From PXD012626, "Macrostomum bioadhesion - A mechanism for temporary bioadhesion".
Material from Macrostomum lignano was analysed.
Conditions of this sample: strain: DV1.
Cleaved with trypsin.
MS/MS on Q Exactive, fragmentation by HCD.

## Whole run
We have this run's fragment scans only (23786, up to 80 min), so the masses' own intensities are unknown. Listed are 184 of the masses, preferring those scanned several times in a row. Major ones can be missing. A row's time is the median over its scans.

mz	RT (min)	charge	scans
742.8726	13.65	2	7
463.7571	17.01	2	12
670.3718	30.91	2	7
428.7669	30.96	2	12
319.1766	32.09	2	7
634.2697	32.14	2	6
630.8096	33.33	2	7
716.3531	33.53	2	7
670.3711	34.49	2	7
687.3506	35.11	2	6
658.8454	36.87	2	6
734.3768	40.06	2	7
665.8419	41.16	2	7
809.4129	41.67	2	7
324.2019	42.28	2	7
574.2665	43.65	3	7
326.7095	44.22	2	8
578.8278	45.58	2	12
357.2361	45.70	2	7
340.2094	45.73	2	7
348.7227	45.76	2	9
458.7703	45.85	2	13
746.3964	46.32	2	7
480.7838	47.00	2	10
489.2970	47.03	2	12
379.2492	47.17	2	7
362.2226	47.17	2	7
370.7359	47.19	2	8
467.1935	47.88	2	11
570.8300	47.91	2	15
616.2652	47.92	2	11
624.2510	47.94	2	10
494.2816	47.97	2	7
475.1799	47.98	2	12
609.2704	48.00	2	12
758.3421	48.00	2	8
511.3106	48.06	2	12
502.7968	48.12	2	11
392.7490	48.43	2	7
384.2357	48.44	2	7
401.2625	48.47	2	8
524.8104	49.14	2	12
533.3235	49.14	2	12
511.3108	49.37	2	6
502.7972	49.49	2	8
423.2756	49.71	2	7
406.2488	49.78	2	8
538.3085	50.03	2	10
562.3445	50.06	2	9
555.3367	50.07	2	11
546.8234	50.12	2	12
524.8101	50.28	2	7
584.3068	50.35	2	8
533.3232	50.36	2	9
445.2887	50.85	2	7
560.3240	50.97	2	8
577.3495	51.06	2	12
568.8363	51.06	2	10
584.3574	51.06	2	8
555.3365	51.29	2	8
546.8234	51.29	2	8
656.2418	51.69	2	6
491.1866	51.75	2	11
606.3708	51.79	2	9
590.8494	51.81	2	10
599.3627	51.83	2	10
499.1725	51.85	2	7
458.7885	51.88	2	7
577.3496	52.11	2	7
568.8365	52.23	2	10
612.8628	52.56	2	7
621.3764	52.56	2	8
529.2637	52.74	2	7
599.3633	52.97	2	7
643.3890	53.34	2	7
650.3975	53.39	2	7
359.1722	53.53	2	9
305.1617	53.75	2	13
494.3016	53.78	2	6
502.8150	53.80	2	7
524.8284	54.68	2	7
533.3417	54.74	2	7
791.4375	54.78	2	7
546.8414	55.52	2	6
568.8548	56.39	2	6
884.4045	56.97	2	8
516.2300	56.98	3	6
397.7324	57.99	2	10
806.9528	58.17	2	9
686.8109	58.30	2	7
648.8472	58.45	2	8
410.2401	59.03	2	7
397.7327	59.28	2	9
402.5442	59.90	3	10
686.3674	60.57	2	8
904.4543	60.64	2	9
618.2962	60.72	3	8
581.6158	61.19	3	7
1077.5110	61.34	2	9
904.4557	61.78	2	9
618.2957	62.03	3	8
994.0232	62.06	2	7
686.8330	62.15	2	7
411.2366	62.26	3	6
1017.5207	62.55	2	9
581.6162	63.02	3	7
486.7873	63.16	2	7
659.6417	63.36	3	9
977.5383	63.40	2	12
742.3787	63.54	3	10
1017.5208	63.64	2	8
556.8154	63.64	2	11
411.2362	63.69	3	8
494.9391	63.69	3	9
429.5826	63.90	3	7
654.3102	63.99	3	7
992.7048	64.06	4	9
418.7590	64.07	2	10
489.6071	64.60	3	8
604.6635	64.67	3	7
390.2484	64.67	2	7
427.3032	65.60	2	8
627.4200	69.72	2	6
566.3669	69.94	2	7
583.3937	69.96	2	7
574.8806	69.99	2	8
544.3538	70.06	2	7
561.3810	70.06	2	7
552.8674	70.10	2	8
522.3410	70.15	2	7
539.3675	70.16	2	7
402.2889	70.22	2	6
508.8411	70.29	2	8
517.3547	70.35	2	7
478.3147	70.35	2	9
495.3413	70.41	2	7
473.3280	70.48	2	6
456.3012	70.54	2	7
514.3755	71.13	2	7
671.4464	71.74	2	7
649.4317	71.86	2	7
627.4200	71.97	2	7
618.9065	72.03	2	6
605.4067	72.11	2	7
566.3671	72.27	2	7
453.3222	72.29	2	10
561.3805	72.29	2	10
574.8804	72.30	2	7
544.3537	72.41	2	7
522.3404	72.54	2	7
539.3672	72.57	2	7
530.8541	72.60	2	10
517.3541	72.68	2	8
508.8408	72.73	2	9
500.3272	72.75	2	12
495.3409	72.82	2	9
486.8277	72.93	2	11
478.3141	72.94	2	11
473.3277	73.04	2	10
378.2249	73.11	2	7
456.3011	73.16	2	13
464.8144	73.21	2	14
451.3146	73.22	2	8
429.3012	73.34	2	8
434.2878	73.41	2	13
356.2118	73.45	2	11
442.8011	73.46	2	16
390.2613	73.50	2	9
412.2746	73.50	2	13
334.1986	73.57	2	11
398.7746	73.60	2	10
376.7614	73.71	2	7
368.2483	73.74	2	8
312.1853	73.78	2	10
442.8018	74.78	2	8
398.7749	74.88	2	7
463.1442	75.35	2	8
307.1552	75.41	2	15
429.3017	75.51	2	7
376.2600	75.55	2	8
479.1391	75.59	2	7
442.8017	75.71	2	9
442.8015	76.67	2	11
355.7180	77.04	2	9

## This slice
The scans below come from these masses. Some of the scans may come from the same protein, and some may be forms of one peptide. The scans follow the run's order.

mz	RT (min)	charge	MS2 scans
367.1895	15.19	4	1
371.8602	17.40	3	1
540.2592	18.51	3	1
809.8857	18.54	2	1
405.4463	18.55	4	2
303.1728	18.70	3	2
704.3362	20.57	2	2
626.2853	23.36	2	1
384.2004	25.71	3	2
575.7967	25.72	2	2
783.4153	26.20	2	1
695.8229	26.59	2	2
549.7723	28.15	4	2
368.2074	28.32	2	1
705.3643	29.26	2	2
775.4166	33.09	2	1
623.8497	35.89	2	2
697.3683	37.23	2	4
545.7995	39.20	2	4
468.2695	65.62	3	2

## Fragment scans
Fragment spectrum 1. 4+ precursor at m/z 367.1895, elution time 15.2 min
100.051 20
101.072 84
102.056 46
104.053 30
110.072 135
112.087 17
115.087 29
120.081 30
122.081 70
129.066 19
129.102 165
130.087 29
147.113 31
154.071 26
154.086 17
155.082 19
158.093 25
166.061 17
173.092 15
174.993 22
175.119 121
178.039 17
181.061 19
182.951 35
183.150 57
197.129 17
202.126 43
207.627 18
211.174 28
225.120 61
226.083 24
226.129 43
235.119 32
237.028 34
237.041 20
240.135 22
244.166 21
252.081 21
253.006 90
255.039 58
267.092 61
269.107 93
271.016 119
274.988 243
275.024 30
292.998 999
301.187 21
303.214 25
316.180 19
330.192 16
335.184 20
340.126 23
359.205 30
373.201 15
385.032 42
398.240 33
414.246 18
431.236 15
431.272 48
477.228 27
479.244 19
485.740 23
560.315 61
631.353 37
Peptide matches:
1. MHPIQNNAEQKR | very strong, 99%
Assigned peaks: 101.072 Q immonium | 102.056 E immonium | 104.053 M immonium | 110.072 H immonium | 112.087 R-NH3 immonium | 158.093 y1-NH3 | 175.119 y1 | 207.627 y3-NH3 2+ | 269.107 b2 | 303.214 y2 | 316.180 y5 2+ | 373.201 y6 2+ | 414.246 y3-NH3 | 431.272 y3 | 479.244 b4 | 485.740 y8-NH3 2+ | 560.315 y4 | 631.353 y5

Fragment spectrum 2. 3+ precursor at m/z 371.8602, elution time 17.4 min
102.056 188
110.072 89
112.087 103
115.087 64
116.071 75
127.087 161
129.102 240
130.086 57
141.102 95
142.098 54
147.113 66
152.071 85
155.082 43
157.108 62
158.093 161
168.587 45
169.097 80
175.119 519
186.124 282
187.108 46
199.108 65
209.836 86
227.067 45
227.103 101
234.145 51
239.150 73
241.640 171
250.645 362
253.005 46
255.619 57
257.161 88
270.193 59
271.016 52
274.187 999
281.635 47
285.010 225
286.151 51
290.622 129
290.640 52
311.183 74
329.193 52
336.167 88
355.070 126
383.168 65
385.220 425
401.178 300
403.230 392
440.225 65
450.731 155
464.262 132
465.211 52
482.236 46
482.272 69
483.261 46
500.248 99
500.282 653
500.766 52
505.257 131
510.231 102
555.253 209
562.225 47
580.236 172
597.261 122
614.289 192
Peptide matches:
1. NVREDPEVR | very strong, 99%
Assigned peaks: 102.056 E immonium | 112.087 R-NH3 immonium | 157.108 y1-H2O | 158.093 y1-NH3 | 175.119 y1 | 186.124 a2 | 199.108 int PE-CO | 227.103 int PE | 241.640 y4-H2O 2+ | 250.645 y4 2+ | 257.161 y2-NH3 | 274.187 y2 | 286.151 int RE | 383.168 int RED-H2O | 385.220 y3-H2O | 401.178 int RED | 403.230 y3 | 450.731 y7 2+ | 482.236 b4-NH3 | 482.272 y4-H2O | 483.261 y4-NH3 | 500.248 int VRED | 500.282 y4 | 597.261 b5-NH3 | 614.289 b5

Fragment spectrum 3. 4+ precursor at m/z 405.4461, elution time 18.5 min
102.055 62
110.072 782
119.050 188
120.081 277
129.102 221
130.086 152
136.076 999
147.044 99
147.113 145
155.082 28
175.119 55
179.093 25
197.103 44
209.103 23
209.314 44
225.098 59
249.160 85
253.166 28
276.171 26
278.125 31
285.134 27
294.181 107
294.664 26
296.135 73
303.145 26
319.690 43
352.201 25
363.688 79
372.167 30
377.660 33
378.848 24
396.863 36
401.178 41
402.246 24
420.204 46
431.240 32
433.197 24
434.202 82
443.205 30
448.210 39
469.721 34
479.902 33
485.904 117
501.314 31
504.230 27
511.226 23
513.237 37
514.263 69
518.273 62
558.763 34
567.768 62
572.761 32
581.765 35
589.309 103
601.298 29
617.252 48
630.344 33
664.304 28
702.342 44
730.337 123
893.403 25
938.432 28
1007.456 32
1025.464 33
Peptide matches:
1. YIREDSEHASHFK | very strong, 99%
Assigned peaks: 102.055 E immonium | 110.072 H immonium | 120.081 F immonium | 129.102 y1-H2O | 130.086 y1-NH3 | 136.076 Y immonium | 147.113 y1 | 197.103 int SH-CO | 209.103 int HA | 225.098 int SH | 249.160 a2 | 276.171 y2-H2O | 278.125 int HAS-H2O | 285.134 int HF | 294.181 y2 | 296.135 int HAS | 363.688 y6 2+ | 372.167 int SHF | 401.178 int RED | 431.240 y3 | 433.197 int HASH | 443.205 int ASHF | 448.210 y11 3+ | 485.904 y12 3+ | 514.263 int IRED | 518.273 y4 | 589.309 y5 | 893.403 b7

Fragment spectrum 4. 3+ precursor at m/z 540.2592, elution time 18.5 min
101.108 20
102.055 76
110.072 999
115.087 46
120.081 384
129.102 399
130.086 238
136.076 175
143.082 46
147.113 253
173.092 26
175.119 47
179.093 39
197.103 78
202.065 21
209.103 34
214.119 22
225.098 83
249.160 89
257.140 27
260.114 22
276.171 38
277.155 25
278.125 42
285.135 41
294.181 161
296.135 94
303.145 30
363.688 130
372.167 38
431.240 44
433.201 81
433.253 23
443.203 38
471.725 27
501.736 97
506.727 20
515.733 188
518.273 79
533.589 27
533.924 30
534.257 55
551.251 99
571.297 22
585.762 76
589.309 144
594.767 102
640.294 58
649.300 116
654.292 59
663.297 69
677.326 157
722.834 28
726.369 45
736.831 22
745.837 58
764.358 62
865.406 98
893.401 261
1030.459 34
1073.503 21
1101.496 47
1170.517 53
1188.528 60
The same neutral mass as scan 3, at another charge and at about the same time. Recurring here: that scan's b7, y1, y2, y3, y4, y5 and y6 2+.
Peptide matches:
1. YIREDSEHASHFK | very strong, 99%
Assigned peaks: 101.108 K immonium | 102.055 E immonium | 110.072 H immonium | 120.081 F immonium | 129.102 y1-H2O | 130.086 y1-NH3 | 136.076 Y immonium | 147.113 y1 | 197.103 int SH-CO | 209.103 int HA | 225.098 int SH | 249.160 a2 | 257.140 int HF-CO | 276.171 y2-H2O | 277.155 b2 | 278.125 int HAS-H2O | 285.135 int HF | 294.181 y2 | 296.135 int HAS | 363.688 y6 2+ | 372.167 int SHF | 431.240 y3 | 433.253 b3 | 443.203 int ASHF | 471.725 y8 2+ | 506.727 b8-H2O 2+ | 515.733 b8 2+ | 518.273 y4 | 534.257 prec-H2O 3+ | 551.251 b9 2+ | 571.297 y5-H2O | 585.762 b10-H2O 2+ | 589.309 y5 | 594.767 b10 2+ | 654.292 b11-H2O 2+ | 663.297 b11 2+ | 677.326 b5 | 726.369 y6 | 736.831 b12 2+ | 764.358 b6 | 865.406 a7 | 893.401 b7 | 1030.459 b8 | 1073.503 a9 | 1101.496 b9 | 1170.517 b10-H2O | 1188.528 b10

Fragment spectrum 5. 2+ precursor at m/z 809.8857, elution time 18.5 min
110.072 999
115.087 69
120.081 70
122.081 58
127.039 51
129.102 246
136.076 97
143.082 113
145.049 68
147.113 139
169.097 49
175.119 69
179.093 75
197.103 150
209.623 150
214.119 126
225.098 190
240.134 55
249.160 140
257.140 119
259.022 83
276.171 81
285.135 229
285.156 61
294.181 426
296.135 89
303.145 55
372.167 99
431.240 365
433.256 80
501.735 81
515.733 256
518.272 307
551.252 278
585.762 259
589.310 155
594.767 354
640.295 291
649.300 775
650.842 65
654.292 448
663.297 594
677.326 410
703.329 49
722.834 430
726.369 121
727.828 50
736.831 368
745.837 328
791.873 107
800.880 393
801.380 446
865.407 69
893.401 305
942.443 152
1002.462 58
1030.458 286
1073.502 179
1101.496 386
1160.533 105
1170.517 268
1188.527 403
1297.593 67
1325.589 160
The same neutral mass as scan 4, at another charge and at about the same time. The peaks in common include that scan's b11 2+, b12 2+, y1, y2, y3, y4, y5 and y6.
Peptide matches:
1. YIREDSEHASHFK | very strong, 99%
Assigned peaks: 110.072 H immonium | 120.081 F immonium | 129.102 y1-H2O | 136.076 Y immonium | 147.113 y1 | 197.103 int SH-CO | 225.098 int SH | 249.160 a2 | 257.140 int HF-CO | 276.171 y2-H2O | 285.135 int HF | 294.181 y2 | 296.135 int HAS | 372.167 int SHF | 431.240 y3 | 433.256 b3 | 515.733 b8 2+ | 518.272 y4 | 551.252 b9 2+ | 585.762 b10-H2O 2+ | 589.310 y5 | 594.767 b10 2+ | 654.292 b11-H2O 2+ | 663.297 b11 2+ | 677.326 b5 | 726.369 y6 | 727.828 b12-H2O 2+ | 736.831 b12 2+ | 800.880 prec-H2O 2+ | 801.380 prec-H2O 2+ M+1 | 865.407 a7 | 893.401 b7 | 942.443 y8 | 1002.462 a8 | 1030.458 b8 | 1073.502 a9 | 1101.496 b9 | 1160.533 a10 | 1170.517 b10-H2O | 1188.527 b10 | 1297.593 a11 | 1325.589 b11

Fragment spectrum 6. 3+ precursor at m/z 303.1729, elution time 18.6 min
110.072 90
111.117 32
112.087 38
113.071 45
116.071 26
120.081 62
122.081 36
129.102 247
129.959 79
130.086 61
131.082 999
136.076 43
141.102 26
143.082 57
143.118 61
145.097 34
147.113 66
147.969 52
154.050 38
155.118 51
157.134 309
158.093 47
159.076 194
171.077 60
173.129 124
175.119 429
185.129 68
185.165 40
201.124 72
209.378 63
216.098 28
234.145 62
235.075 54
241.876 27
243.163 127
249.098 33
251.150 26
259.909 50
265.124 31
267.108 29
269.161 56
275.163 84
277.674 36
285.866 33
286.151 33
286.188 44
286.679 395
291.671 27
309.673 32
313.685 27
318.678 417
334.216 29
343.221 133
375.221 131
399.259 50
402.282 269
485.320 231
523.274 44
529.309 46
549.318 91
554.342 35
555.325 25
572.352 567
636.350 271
Peptide matches:
1. SALSM[Oxidation]VKR | very strong, 99%
Assigned peaks: 112.087 R-NH3 immonium | 131.082 a2 | 157.134 int AL-CO | 158.093 y1-NH3 | 159.076 b2 | 173.129 int LS-CO | 175.119 y1 | 185.129 int AL | 201.124 int LS | 235.075 int SM[Oxidation] | 243.163 y4-CH4SO 2+ | 275.163 y4 2+ | 286.188 y2-NH3 | 286.679 y5-CH4SO 2+ | 309.673 y5-H2O 2+ | 318.678 y5 2+ | 343.221 y6-CH4SO 2+ | 375.221 y6 2+ | 402.282 y3 | 485.320 y4-CH4SO | 549.318 y4 | 572.352 y5-CH4SO | 636.350 y5

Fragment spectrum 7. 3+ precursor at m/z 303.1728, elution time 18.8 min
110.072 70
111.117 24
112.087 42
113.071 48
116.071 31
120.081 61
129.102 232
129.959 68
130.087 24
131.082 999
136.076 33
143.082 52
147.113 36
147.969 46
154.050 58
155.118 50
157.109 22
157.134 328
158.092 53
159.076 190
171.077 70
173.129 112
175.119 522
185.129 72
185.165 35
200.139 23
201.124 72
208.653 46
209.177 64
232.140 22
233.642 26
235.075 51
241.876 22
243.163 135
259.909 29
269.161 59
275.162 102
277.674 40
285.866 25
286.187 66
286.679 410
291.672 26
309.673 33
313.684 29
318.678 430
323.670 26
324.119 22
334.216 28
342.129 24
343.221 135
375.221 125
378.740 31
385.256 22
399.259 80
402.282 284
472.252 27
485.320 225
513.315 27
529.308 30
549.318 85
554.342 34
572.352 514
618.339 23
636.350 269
Same precursor as scan 6 and at about the same time. The peaks in common include scan 6's b2, y1, y3, y4, y4 2+, y5, y5 2+ and y6 2+.
Peptide matches:
1. SALSM[Oxidation]VKR | very strong, 99%
Assigned peaks: 112.087 R-NH3 immonium | 131.082 a2 | 157.109 y1-H2O | 157.134 int AL-CO | 158.092 y1-NH3 | 159.076 b2 | 173.129 int LS-CO | 175.119 y1 | 185.129 int AL | 201.124 int LS | 235.075 int SM[Oxidation] | 243.163 y4-CH4SO 2+ | 275.162 y4 2+ | 286.187 y2-NH3 | 286.679 y5-CH4SO 2+ | 309.673 y5-H2O 2+ | 318.678 y5 2+ | 343.221 y6-CH4SO 2+ | 375.221 y6 2+ | 385.256 y3-NH3 | 402.282 y3 | 485.320 y4-CH4SO | 549.318 y4 | 572.352 y5-CH4SO | 618.339 y5-H2O | 636.350 y5

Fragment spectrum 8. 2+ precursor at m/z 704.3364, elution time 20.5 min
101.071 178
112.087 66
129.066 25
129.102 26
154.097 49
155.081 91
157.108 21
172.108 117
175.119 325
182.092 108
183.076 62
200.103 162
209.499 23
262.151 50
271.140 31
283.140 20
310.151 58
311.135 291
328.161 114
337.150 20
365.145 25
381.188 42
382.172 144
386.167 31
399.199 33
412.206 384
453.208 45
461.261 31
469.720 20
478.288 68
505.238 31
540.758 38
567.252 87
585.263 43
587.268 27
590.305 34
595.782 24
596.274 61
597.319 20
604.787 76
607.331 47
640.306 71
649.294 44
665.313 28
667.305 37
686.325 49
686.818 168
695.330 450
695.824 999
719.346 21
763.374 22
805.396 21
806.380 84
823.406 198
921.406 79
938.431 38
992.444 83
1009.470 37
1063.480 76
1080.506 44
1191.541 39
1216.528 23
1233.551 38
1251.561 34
Peptide matches:
1. QAQAADSEEFRR | very strong, 99%
Assigned peaks: 101.071 a1 | 112.087 R-NH3 immonium | 157.108 y1-H2O | 172.108 a2 | 175.119 y1 | 182.092 b2-H2O | 183.076 b2-NH3 | 200.103 b2 | 271.140 int AQA | 310.151 b3-H2O | 311.135 b3-NH3 | 328.161 b3 | 381.188 b4-H2O | 382.172 b4-NH3 | 386.167 int QAAD | 399.199 b4 | 412.206 y6 2+ | 453.208 b5-NH3 | 461.261 y3-NH3 | 469.720 y7 2+ | 478.288 y3 | 505.238 y8 2+ | 540.758 y9 2+ | 567.252 b6-H2O | 585.263 b6 | 590.305 y4-NH3 | 595.782 y10-H2O 2+ | 596.274 y10-NH3 2+ | 604.787 y10 2+ | 607.331 y4 | 640.306 y11 2+ | 695.330 prec-H2O 2+ | 695.824 prec-NH3 2+ | 719.346 y5-NH3 | 805.396 y6-H2O | 806.380 y6-NH3 | 823.406 y6 | 921.406 y7-NH3 | 938.431 y7 | 992.444 y8-NH3 | 1009.470 y8 | 1063.480 y9-NH3 | 1080.506 y9 | 1191.541 y10-NH3 | 1216.528 b11-NH3 | 1233.551 b11

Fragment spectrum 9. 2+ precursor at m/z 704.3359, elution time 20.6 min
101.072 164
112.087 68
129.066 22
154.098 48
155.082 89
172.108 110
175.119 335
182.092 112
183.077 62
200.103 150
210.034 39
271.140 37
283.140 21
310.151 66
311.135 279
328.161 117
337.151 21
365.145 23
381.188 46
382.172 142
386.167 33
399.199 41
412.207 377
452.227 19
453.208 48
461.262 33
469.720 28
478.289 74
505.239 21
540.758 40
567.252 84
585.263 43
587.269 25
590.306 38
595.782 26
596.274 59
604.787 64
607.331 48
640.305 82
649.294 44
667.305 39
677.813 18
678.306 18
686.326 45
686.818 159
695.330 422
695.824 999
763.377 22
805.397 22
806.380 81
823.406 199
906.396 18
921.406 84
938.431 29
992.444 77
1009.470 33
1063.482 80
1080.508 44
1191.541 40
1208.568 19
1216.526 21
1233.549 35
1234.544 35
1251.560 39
The same precursor as scan 8 and at about the same time. Recurring here: that scan's y7, y7 2+, y8, y8 2+, y9, y9 2+, y10 2+ and y11 2+.
Peptide matches:
1. QAQAADSEEFRR | very strong, 99%
Assigned peaks: 101.072 a1 | 112.087 R-NH3 immonium | 172.108 a2 | 175.119 y1 | 182.092 b2-H2O | 183.077 b2-NH3 | 200.103 b2 | 271.140 int AQA | 310.151 b3-H2O | 311.135 b3-NH3 | 328.161 b3 | 381.188 b4-H2O | 382.172 b4-NH3 | 386.167 int QAAD | 399.199 b4 | 412.207 y6 2+ | 452.227 b5-H2O | 453.208 b5-NH3 | 461.262 y3-NH3 | 469.720 y7 2+ | 478.289 y3 | 505.239 y8 2+ | 540.758 y9 2+ | 567.252 b6-H2O | 585.263 b6 | 590.306 y4-NH3 | 595.782 y10-H2O 2+ | 596.274 y10-NH3 2+ | 604.787 y10 2+ | 607.331 y4 | 640.305 y11 2+ | 695.330 prec-H2O 2+ | 695.824 prec-NH3 2+ | 805.397 y6-H2O | 806.380 y6-NH3 | 823.406 y6 | 921.406 y7-NH3 | 938.431 y7 | 992.444 y8-NH3 | 1009.470 y8 | 1063.482 y9-NH3 | 1080.508 y9 | 1191.541 y10-NH3 | 1208.568 y10 | 1216.526 b11-NH3 | 1233.549 b11 | 1234.544 b11 M+1

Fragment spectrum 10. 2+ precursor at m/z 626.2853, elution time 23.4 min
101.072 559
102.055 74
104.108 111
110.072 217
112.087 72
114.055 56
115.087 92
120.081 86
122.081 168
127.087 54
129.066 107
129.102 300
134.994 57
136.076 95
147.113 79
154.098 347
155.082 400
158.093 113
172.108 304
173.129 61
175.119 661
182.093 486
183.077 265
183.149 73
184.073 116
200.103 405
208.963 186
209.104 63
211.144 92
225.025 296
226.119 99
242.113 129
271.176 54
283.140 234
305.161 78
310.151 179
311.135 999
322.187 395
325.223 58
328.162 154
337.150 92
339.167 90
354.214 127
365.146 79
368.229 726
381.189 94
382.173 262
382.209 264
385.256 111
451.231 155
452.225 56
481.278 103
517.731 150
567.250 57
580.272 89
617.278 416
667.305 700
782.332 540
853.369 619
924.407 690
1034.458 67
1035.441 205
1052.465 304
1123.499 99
Compared with scan 9, the neutral mass is about 156.10 Da lighter. Shared peaks include scan 9's b2, b3 and y1. Moved by the same mass: scan 9's y3 to 322.187 (y2 here), y4 to 451.231 (y3 here), y6 to 667.305 (y5 here), y7 to 782.332 (y6 here), y8 to 853.369 (y7 here).
Peptide matches:
1. QAQAADSEEFR | very strong, 99%
Assigned peaks: 101.072 a1 | 102.055 E immonium | 112.087 R-NH3 immonium | 120.081 F immonium | 158.093 y1-NH3 | 172.108 a2 | 175.119 y1 | 182.093 b2-H2O | 183.077 b2-NH3 | 200.103 b2 | 305.161 y2-NH3 | 310.151 b3-H2O | 311.135 b3-NH3 | 322.187 y2 | 328.162 b3 | 381.189 b4-H2O | 382.173 b4-NH3 | 451.231 y3 | 452.225 b5-H2O | 517.731 y9-H2O 2+ | 567.250 b6-H2O | 580.272 y4 | 617.278 prec-H2O 2+ | 667.305 y5 | 782.332 y6 | 853.369 y7 | 924.407 y8 | 1034.458 y9-H2O | 1035.441 y9-NH3 | 1052.465 y9 | 1123.499 y10

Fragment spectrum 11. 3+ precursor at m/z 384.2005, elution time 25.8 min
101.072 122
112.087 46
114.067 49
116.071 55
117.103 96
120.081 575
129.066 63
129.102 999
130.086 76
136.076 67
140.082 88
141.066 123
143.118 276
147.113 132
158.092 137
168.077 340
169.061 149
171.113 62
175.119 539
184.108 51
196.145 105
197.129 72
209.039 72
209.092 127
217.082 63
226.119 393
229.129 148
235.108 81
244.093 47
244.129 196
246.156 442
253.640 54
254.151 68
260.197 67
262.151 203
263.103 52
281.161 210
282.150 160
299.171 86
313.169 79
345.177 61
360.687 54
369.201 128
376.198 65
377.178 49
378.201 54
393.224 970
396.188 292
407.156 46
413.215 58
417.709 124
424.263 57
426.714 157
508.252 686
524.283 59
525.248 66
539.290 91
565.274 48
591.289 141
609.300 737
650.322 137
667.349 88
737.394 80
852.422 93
Peptide matches:
1. QGLDKTDFAR | very strong, 99%
Assigned peaks: 101.072 a1 | 112.087 R-NH3 immonium | 120.081 F immonium | 143.118 int GL-CO | 158.092 a2 | 168.077 b2-H2O | 169.061 b2-NH3 | 171.113 int GL | 175.119 y1 | 217.082 int TD | 229.129 y2-NH3 | 235.108 int DF-CO | 244.129 int DK | 246.156 y2 | 263.103 int DF | 281.161 b3-H2O | 299.171 b3 | 313.169 b6-H2O 2+ | 345.177 int DKT | 360.687 y6-NH3 2+ | 369.201 y6 2+ | 376.198 y3-NH3 | 378.201 prec-H2O 3+ | 393.224 y3 | 396.188 b4-H2O | 417.709 y7-H2O 2+ | 426.714 y7 2+ | 508.252 y4 | 524.283 b5-H2O | 591.289 y5-H2O | 609.300 y5 | 737.394 y6 | 852.422 y7

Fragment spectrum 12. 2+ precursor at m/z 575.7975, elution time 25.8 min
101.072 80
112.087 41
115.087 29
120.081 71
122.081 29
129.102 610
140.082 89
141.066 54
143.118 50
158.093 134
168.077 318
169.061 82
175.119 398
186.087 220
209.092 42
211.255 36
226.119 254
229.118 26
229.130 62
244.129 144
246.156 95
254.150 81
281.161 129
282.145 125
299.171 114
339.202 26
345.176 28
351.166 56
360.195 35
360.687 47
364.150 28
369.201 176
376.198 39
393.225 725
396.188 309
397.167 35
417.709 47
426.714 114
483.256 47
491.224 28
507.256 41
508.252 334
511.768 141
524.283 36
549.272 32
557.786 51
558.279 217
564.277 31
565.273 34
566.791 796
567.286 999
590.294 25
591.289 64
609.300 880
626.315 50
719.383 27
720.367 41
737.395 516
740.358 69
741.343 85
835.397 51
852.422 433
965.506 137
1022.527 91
The same neutral mass as scan 11, in a different charge state and at about the same time. Shared peaks include that scan's y2, y3, y4, y5, y6, y6 2+, y7 and y7 2+.
Peptide matches:
1. QGLDKTDFAR | very strong, 99%
Assigned peaks: 101.072 a1 | 112.087 R-NH3 immonium | 120.081 F immonium | 158.093 a2 | 168.077 b2-H2O | 169.061 b2-NH3 | 175.119 y1 | 186.087 b2 | 229.118 int LD | 229.130 y2-NH3 | 244.129 int DK | 246.156 y2 | 281.161 b3-H2O | 282.145 b3-NH3 | 299.171 b3 | 345.176 int DKT | 360.195 y6-H2O 2+ | 360.687 y6-NH3 2+ | 364.150 int TDF | 369.201 y6 2+ | 376.198 y3-NH3 | 393.225 y3 | 396.188 b4-H2O | 417.709 y7-H2O 2+ | 426.714 y7 2+ | 483.256 y8 2+ | 491.224 y4-NH3 | 508.252 y4 | 511.768 y9 2+ | 524.283 b5-H2O | 566.791 prec-H2O 2+ | 567.286 prec-NH3 2+ | 591.289 y5-H2O | 609.300 y5 | 626.315 b6-NH3 | 719.383 y6-H2O | 720.367 y6-NH3 | 737.395 y6 | 740.358 b7-H2O | 741.343 b7-NH3 | 835.397 y7-NH3 | 852.422 y7 | 965.506 y8 | 1022.527 y9

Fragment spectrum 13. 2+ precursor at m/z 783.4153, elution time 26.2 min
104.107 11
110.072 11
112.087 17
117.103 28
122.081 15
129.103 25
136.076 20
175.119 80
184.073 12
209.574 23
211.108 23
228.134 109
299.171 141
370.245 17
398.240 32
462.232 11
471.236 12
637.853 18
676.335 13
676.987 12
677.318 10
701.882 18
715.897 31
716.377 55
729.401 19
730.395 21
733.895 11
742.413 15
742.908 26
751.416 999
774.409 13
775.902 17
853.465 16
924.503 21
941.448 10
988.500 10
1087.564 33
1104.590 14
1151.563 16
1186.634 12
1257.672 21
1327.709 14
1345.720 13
Peptide matches:
1. VQAVYATQNM[Oxidation]LRR | strong, 90%
Assigned peaks: 112.087 R-NH3 immonium | 136.076 Y immonium | 175.119 y1 | 211.108 b2-NH3 | 228.134 b2 | 299.171 b3 | 370.245 a4 | 398.240 b4 | 462.232 int QAVY | 751.416 prec-CH4SO 2+ | 774.409 prec-H2O 2+ | 988.500 y8-NH3 | 1104.590 y9-CH4SO | 1151.563 y9-NH3 | 1327.709 b12-CH4SO

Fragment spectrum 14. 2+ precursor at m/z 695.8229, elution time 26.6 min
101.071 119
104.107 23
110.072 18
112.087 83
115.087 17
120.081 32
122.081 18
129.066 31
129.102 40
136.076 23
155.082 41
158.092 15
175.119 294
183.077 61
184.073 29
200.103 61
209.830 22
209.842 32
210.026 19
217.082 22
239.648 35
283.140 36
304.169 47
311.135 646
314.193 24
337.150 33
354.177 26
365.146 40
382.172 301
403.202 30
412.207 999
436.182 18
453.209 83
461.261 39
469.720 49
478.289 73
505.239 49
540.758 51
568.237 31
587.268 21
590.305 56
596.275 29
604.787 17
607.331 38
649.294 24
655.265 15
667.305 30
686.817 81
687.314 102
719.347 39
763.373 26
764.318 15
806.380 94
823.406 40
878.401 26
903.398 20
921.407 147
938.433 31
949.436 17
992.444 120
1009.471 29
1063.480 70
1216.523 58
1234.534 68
Relative to scan 9, the neutral mass is about 17.03 Da lighter. The peaks in common include that scan's y6, y6 2+, y7, y7 2+, y8, y8 2+, y9 2+ and y10 2+. Shifted by that mass: that scan's b2 to 183.077, b3 to 311.135, b4 to 382.172, b6 to 568.237, b11 to 1216.523.
Peptide matches:
1. [Gln->pyro-Glu]-QAQAADSEEFRR | very strong, 99%
Assigned peaks: 101.071 Q immonium | 112.087 R-NH3 immonium | 120.081 F immonium | 155.082 a2 | 158.092 y1-NH3 | 175.119 y1 | 183.077 b2 | 200.103 int AQ | 217.082 int SE | 283.140 a3 | 311.135 b3 | 314.193 y2-NH3 | 354.177 a4 | 365.146 b4-NH3 | 382.172 b4 | 403.202 y6-H2O 2+ | 412.207 y6 2+ | 436.182 b5-NH3 | 453.209 b5 | 461.261 y3-NH3 | 469.720 y7 2+ | 478.289 y3 | 505.239 y8 2+ | 540.758 y9 2+ | 568.237 b6 | 590.305 y4-NH3 | 596.275 y10-NH3 2+ | 604.787 y10 2+ | 607.331 y4 | 655.265 b7 | 686.817 prec-H2O 2+ | 687.314 prec-NH3 2+ | 719.347 y5-NH3 | 806.380 y6-NH3 | 823.406 y6 | 921.407 y7-NH3 | 938.433 y7 | 992.444 y8-NH3 | 1009.471 y8 | 1063.480 y9-NH3 | 1216.523 b11

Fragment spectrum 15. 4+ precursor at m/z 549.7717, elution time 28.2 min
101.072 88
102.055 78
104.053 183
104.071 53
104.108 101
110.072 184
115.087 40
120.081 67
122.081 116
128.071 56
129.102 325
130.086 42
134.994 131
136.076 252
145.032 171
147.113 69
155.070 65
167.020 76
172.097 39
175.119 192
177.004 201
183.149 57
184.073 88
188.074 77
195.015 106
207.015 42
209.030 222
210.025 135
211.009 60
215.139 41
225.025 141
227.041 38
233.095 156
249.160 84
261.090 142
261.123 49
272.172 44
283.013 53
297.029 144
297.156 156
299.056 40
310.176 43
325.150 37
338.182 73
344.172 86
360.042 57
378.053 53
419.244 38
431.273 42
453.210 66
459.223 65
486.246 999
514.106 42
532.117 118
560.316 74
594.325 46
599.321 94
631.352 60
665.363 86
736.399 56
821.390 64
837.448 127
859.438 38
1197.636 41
Compared with scan 1, the neutral mass is about 730.33 Da heavier. The peaks in common include that scan's y1, y3, y4 and y5.
Peptide matches:
1. QGGVEPYMHPIQNNAEQKR | strong, 90%
Assigned peaks: 101.072 a1 | 102.055 E immonium | 104.053 M immonium | 110.072 H immonium | 136.076 Y immonium | 175.119 y1 | 325.150 b4-NH3 | 431.273 y3 | 453.210 b5-H2O | 560.316 y4 | 599.321 y10 2+ | 631.352 y5 | 859.438 y7 | 1197.636 y10

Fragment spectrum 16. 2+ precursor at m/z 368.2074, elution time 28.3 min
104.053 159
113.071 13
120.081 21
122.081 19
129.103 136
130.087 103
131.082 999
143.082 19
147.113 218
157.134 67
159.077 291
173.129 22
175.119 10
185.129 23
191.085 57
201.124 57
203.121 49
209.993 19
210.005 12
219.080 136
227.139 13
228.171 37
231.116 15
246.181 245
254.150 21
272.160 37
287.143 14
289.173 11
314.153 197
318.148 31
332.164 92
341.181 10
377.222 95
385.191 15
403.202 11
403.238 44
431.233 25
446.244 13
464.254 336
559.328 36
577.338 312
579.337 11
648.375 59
Against scan 7, this peptide measures about 172.10 Da lighter. The peaks in common include scan 7's b2. Moved by the same mass, divided by the ion's charge: scan 7's y4 to 377.222 (y3 here), y5 to 464.254 (y4 here), y6 2+ to 289.173 (y5 2+ here).
Peptide matches:
1. SALSMVK | very strong, 99%
Assigned peaks: 104.053 M immonium | 129.103 y1-H2O | 130.087 y1-NH3 | 131.082 a2 | 147.113 y1 | 157.134 int AL-CO | 159.077 b2 | 173.129 int LS-CO | 185.129 int AL | 191.085 int SM-CO | 201.124 int LS | 203.121 int MV-CO | 219.080 int SM | 228.171 y2-H2O | 231.116 int MV | 246.181 y2 | 254.150 b3-H2O | 272.160 b3 | 289.173 y5 2+ | 314.153 int LSM-H2O | 318.148 int SMV | 332.164 int LSM | 341.181 b4-H2O | 377.222 y3 | 403.202 int ALSM | 431.233 int LSMV | 446.244 y4-H2O | 464.254 y4 | 559.328 y5-H2O | 577.338 y5 | 648.375 y6

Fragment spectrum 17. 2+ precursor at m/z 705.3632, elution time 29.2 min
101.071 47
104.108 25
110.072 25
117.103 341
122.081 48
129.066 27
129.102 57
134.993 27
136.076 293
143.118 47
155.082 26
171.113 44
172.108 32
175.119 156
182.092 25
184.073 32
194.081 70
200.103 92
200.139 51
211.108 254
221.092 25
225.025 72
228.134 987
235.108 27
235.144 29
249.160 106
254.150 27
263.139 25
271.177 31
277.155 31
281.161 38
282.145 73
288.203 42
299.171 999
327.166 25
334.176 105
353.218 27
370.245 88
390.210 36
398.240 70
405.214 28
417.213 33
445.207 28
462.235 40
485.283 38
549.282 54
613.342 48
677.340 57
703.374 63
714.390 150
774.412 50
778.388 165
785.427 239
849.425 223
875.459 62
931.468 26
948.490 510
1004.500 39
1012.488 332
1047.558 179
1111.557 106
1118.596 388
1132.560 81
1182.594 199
Against scan 13, this peptide measures about 156.10 Da lighter. The peaks in common include scan 13's b2, b3, b4 and y1.
Peptide matches:
1. VQAVYATQNM[Oxidation]LR | very strong, 99%
Assigned peaks: 101.071 Q immonium | 136.076 Y immonium | 143.118 int AV-CO | 171.113 int AV | 172.108 int QA-CO | 175.119 y1 | 200.103 int QA | 200.139 a2 | 211.108 b2-NH3 | 228.134 b2 | 235.108 int YA | 235.144 int VY-CO | 263.139 int VY | 271.177 a3 | 281.161 b3-H2O | 282.145 b3-NH3 | 288.203 y2 | 299.171 b3 | 334.176 int AVY | 370.245 a4 | 398.240 b4 | 405.214 int AVYA | 462.235 int QAVY | 485.283 y4-CH4SO | 549.282 y4 | 613.342 y5-CH4SO | 677.340 y5 | 714.390 y6-CH4SO | 778.388 y6 | 785.427 y7-CH4SO | 849.425 y7 | 948.490 y8-CH4SO | 1012.488 y8 | 1047.558 y9-CH4SO | 1111.557 y9 | 1118.596 y10-CH4SO | 1182.594 y10

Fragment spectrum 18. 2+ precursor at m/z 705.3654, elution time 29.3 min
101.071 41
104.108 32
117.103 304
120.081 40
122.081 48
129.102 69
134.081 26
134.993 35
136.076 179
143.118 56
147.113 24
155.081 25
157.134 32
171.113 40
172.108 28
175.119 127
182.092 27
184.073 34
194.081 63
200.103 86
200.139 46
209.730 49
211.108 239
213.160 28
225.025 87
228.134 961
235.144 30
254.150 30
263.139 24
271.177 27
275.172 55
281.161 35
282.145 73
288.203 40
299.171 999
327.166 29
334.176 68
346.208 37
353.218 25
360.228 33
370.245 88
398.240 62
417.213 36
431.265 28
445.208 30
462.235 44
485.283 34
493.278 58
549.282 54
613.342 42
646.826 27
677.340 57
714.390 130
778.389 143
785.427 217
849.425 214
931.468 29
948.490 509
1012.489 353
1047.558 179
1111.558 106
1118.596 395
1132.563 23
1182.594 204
The same precursor as scan 17 and at about the same time. Shared peaks include scan 17's y2, y4, y5, y6, y7, y8, y9 and y10.
Peptide matches:
1. VQAVYATQNM[Oxidation]LR | very strong, 99%
Assigned peaks: 101.071 Q immonium | 136.076 Y immonium | 143.118 int AV-CO | 171.113 int AV | 172.108 int QA-CO | 175.119 y1 | 200.103 int QA | 200.139 a2 | 211.108 b2-NH3 | 228.134 b2 | 235.144 int VY-CO | 263.139 int VY | 271.177 a3 | 281.161 b3-H2O | 282.145 b3-NH3 | 288.203 y2 | 299.171 b3 | 334.176 int AVY | 370.245 a4 | 398.240 b4 | 462.235 int QAVY | 485.283 y4-CH4SO | 549.282 y4 | 613.342 y5-CH4SO | 646.826 y11-H2O 2+ | 677.340 y5 | 714.390 y6-CH4SO | 778.389 y6 | 785.427 y7-CH4SO | 849.425 y7 | 948.490 y8-CH4SO | 1012.489 y8 | 1047.558 y9-CH4SO | 1111.558 y9 | 1118.596 y10-CH4SO | 1182.594 y10

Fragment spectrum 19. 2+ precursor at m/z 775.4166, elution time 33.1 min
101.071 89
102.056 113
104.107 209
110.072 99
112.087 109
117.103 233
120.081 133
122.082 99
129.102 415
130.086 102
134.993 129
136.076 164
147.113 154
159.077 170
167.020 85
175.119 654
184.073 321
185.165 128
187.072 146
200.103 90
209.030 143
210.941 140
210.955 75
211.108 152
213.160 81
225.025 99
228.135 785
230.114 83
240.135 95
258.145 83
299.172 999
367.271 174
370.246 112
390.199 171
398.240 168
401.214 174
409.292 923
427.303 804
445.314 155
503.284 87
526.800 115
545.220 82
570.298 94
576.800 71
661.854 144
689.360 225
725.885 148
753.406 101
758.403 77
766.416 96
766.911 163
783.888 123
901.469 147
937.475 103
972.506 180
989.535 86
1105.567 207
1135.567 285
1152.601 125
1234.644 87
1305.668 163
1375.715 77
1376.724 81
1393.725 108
Relative to scan 13, this peptide measures about 16.00 Da lighter. Shared peaks include scan 13's b2, b3, b4 and y1.
Peptide matches:
1. VQAVYATQNMLRR | very strong, 99%
Assigned peaks: 101.071 Q immonium | 112.087 R-NH3 immonium | 136.076 Y immonium | 175.119 y1 | 211.108 b2-NH3 | 228.135 b2 | 299.172 b3 | 370.246 a4 | 398.240 b4 | 576.800 y9 2+ | 661.854 y11 2+ | 725.885 y12 2+ | 766.416 prec-H2O 2+ | 766.911 prec-NH3 2+ | 901.469 y7-NH3 | 972.506 y8-NH3 | 989.535 y8 | 1135.567 y9-NH3 | 1152.601 y9 | 1234.644 y10-NH3 | 1305.668 y11-NH3 | 1375.715 b12 | 1376.724 b12 M+1

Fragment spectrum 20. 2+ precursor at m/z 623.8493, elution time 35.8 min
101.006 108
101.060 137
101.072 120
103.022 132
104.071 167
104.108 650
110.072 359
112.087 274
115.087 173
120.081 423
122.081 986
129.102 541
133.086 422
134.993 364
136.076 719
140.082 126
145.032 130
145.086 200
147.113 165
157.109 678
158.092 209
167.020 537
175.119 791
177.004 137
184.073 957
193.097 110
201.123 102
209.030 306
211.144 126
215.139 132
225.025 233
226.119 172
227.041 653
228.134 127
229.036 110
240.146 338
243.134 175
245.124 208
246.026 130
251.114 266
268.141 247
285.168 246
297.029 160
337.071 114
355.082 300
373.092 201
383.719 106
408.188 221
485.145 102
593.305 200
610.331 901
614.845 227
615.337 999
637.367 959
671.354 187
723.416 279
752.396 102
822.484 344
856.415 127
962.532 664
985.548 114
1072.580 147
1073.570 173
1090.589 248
Peptide matches:
1. RQPLDLVYSR | very strong, 99%
Assigned peaks: 101.072 Q immonium | 112.087 R-NH3 immonium | 136.076 Y immonium | 157.109 y1-H2O | 158.092 y1-NH3 | 175.119 y1 | 245.124 y2-NH3 | 268.141 b2-NH3 | 285.168 b2 | 408.188 y3-NH3 | 593.305 b5-NH3 | 610.331 b5 | 614.845 prec-H2O 2+ | 615.337 prec-NH3 2+ | 637.367 y5 | 723.416 b6 | 752.396 y6 | 822.484 b7 | 962.532 y8 | 985.548 b8 | 1072.580 b9 | 1073.570 y9-NH3 | 1090.589 y9

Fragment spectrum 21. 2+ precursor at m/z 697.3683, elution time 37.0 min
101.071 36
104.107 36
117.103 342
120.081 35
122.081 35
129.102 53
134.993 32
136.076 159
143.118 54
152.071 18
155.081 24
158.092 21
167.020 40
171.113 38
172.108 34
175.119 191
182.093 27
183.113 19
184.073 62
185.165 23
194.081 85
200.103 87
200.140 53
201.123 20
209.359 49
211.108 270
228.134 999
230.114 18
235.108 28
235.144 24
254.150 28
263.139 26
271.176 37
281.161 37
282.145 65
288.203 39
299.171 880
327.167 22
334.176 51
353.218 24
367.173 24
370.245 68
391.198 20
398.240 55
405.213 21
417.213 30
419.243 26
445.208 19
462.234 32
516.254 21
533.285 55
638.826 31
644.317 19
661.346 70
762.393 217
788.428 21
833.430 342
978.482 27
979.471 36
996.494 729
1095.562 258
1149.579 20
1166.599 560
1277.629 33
Compared with scan 17, the neutral mass is about 15.99 Da lighter. Recurring here: that scan's b2, b3, b4, y1 and y2. Moved by the same mass: scan 17's y4 to 533.285, y5 to 661.346, y6 to 762.393, y7 to 833.430, y8 to 996.494.
Peptide matches:
1. VQAVYATQNMLR | very strong, 99%
Assigned peaks: 101.071 Q immonium | 136.076 Y immonium | 143.118 int AV-CO | 158.092 y1-NH3 | 171.113 int AV | 172.108 int QA-CO | 175.119 y1 | 200.103 int QA | 200.140 a2 | 211.108 b2-NH3 | 228.134 b2 | 230.114 int TQ | 235.108 int YA | 235.144 int VY-CO | 263.139 int VY | 271.176 a3 | 281.161 b3-H2O | 282.145 b3-NH3 | 288.203 y2 | 299.171 b3 | 334.176 int AVY | 370.245 a4 | 398.240 b4 | 405.213 int AVYA | 419.243 y3 | 462.234 int QAVY | 533.285 y4 | 638.826 y11-H2O 2+ | 644.317 y5-NH3 | 661.346 y5 | 762.393 y6 | 833.430 y7 | 978.482 y8-H2O | 979.471 y8-NH3 | 996.494 y8 | 1095.562 y9 | 1149.579 y10-NH3 | 1166.599 y10 | 1277.629 y11-NH3

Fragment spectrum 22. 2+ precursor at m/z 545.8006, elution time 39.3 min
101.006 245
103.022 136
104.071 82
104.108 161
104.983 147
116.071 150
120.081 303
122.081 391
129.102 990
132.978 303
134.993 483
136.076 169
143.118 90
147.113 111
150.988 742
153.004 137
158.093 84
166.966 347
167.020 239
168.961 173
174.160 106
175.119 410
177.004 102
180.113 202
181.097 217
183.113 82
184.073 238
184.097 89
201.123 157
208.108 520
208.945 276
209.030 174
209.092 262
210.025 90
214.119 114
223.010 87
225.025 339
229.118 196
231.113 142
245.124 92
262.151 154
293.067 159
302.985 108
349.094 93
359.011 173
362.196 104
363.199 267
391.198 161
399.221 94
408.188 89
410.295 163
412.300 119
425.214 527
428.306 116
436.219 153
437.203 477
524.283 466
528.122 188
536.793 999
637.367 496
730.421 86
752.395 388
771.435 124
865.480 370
Relative to scan 20, this peptide measures about 156.10 Da lighter. The peaks in common include scan 20's y1, y5 and y6.
Peptide matches:
1. QPLDLVYSR | very strong, 99%
Assigned peaks: 136.076 Y immonium | 158.093 y1-NH3 | 175.119 y1 | 208.108 b2-H2O | 209.092 b2-NH3 | 245.124 y2-NH3 | 262.151 y2 | 408.188 y3-NH3 | 425.214 y3 | 436.219 b4-H2O | 437.203 b4-NH3 | 524.283 y4 | 536.793 prec-H2O 2+ | 637.367 y5 | 752.395 y6 | 865.480 y7

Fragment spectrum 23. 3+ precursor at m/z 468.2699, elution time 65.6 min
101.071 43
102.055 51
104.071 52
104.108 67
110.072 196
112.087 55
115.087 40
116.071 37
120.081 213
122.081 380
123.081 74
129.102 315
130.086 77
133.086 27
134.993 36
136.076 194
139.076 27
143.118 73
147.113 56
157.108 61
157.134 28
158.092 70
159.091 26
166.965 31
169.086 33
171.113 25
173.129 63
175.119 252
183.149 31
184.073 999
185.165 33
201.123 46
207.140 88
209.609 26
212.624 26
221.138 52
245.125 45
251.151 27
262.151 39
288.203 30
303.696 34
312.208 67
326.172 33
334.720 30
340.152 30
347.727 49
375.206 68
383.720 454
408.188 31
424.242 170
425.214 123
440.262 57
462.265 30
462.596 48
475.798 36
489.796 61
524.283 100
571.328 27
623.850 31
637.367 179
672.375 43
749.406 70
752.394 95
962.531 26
Compared with scan 20, the neutral mass is about 156.10 Da heavier. Shared peaks include that scan's y1, y5, y6 and y8.
Peptide matches:
1. RRQPLDLVYSR | very strong, 99%
Assigned peaks: 101.071 Q immonium | 112.087 R-NH3 immonium | 136.076 Y immonium | 157.108 b2 2+ | 158.092 y1-NH3 | 175.119 y1 | 212.624 b3-NH3 2+ | 221.138 b3 2+ | 245.125 y2-NH3 | 262.151 y2 | 326.172 int PLD | 375.206 b6-NH3 2+ | 383.720 b6 2+ | 408.188 y3-NH3 | 424.242 b3-NH3 | 425.214 y3 | 440.262 b7 2+ | 462.265 prec-H2O 3+ | 462.596 prec-NH3 3+ | 489.796 b8 2+ | 524.283 y4 | 571.328 b9 2+ | 623.850 y10 2+ | 637.367 y5 | 749.406 b6-NH3 | 752.394 y6 | 962.531 y8

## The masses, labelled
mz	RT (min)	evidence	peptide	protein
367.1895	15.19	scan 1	MHPIQNNAEQKR	VWFD domain-containing protein (A0A1I8JE62)
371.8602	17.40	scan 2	NVREDPEVR	VWFD domain-containing protein (A0A1I8JE62)
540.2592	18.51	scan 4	YIREDSEHASHFK	VWFD domain-containing protein (A0A1I8JE62)
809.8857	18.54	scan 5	YIREDSEHASHFK	VWFD domain-containing protein (A0A1I8JE62)
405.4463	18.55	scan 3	YIREDSEHASHFK	VWFD domain-containing protein (A0A1I8JE62)
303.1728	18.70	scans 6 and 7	SALSM[Oxidation]VKR	VWFD domain-containing protein (A0A1I8JE62)
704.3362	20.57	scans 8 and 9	QAQAADSEEFRR	VWFD domain-containing protein (A0A1I8JE62)
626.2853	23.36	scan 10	QAQAADSEEFR	VWFD domain-containing protein (A0A1I8JE62)
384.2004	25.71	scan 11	QGLDKTDFAR	VWFD domain-containing protein (A0A1I8JE62)
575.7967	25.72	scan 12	QGLDKTDFAR	VWFD domain-containing protein (A0A1I8JE62)
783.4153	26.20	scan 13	VQAVYATQNM[Oxidation]LRR	VWFD domain-containing protein (A0A1I8JE62)
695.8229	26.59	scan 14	[Gln->pyro-Glu]-QAQAADSEEFRR	VWFD domain-containing protein (A0A1I8JE62)
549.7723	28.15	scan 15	QGGVEPYMHPIQNNAEQKR	VWFD domain-containing protein (A0A1I8JE62)
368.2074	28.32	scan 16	SALSMVK	VWFD domain-containing protein (A0A1I8JE62)
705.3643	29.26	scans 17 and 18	VQAVYATQNM[Oxidation]LR	VWFD domain-containing protein (A0A1I8JE62)
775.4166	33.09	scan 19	VQAVYATQNMLRR	VWFD domain-containing protein (A0A1I8JE62)
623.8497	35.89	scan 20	RQPLDLVYSR	VWFD domain-containing protein (A0A1I8JE62)
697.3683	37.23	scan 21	VQAVYATQNMLR	VWFD domain-containing protein (A0A1I8JE62)
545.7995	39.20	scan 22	QPLDLVYSR	VWFD domain-containing protein (A0A1I8JE62)
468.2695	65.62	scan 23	RRQPLDLVYSR	VWFD domain-containing protein (A0A1I8JE62)

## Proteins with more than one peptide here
- Scans 1, 2, 3, 4, 5, 6, 7, 8, 9, 10, 11, 12, 13, 14, 15, 16, 17, 18, 19, 20, 21, 22 and 23: 14 peptides of VWFD domain-containing protein (A0A1I8JE62). These scans cover residues 513-531, 542-553, 561-570, 605-617, 637-649, 665-673 and 734-751 of its 2081 residues.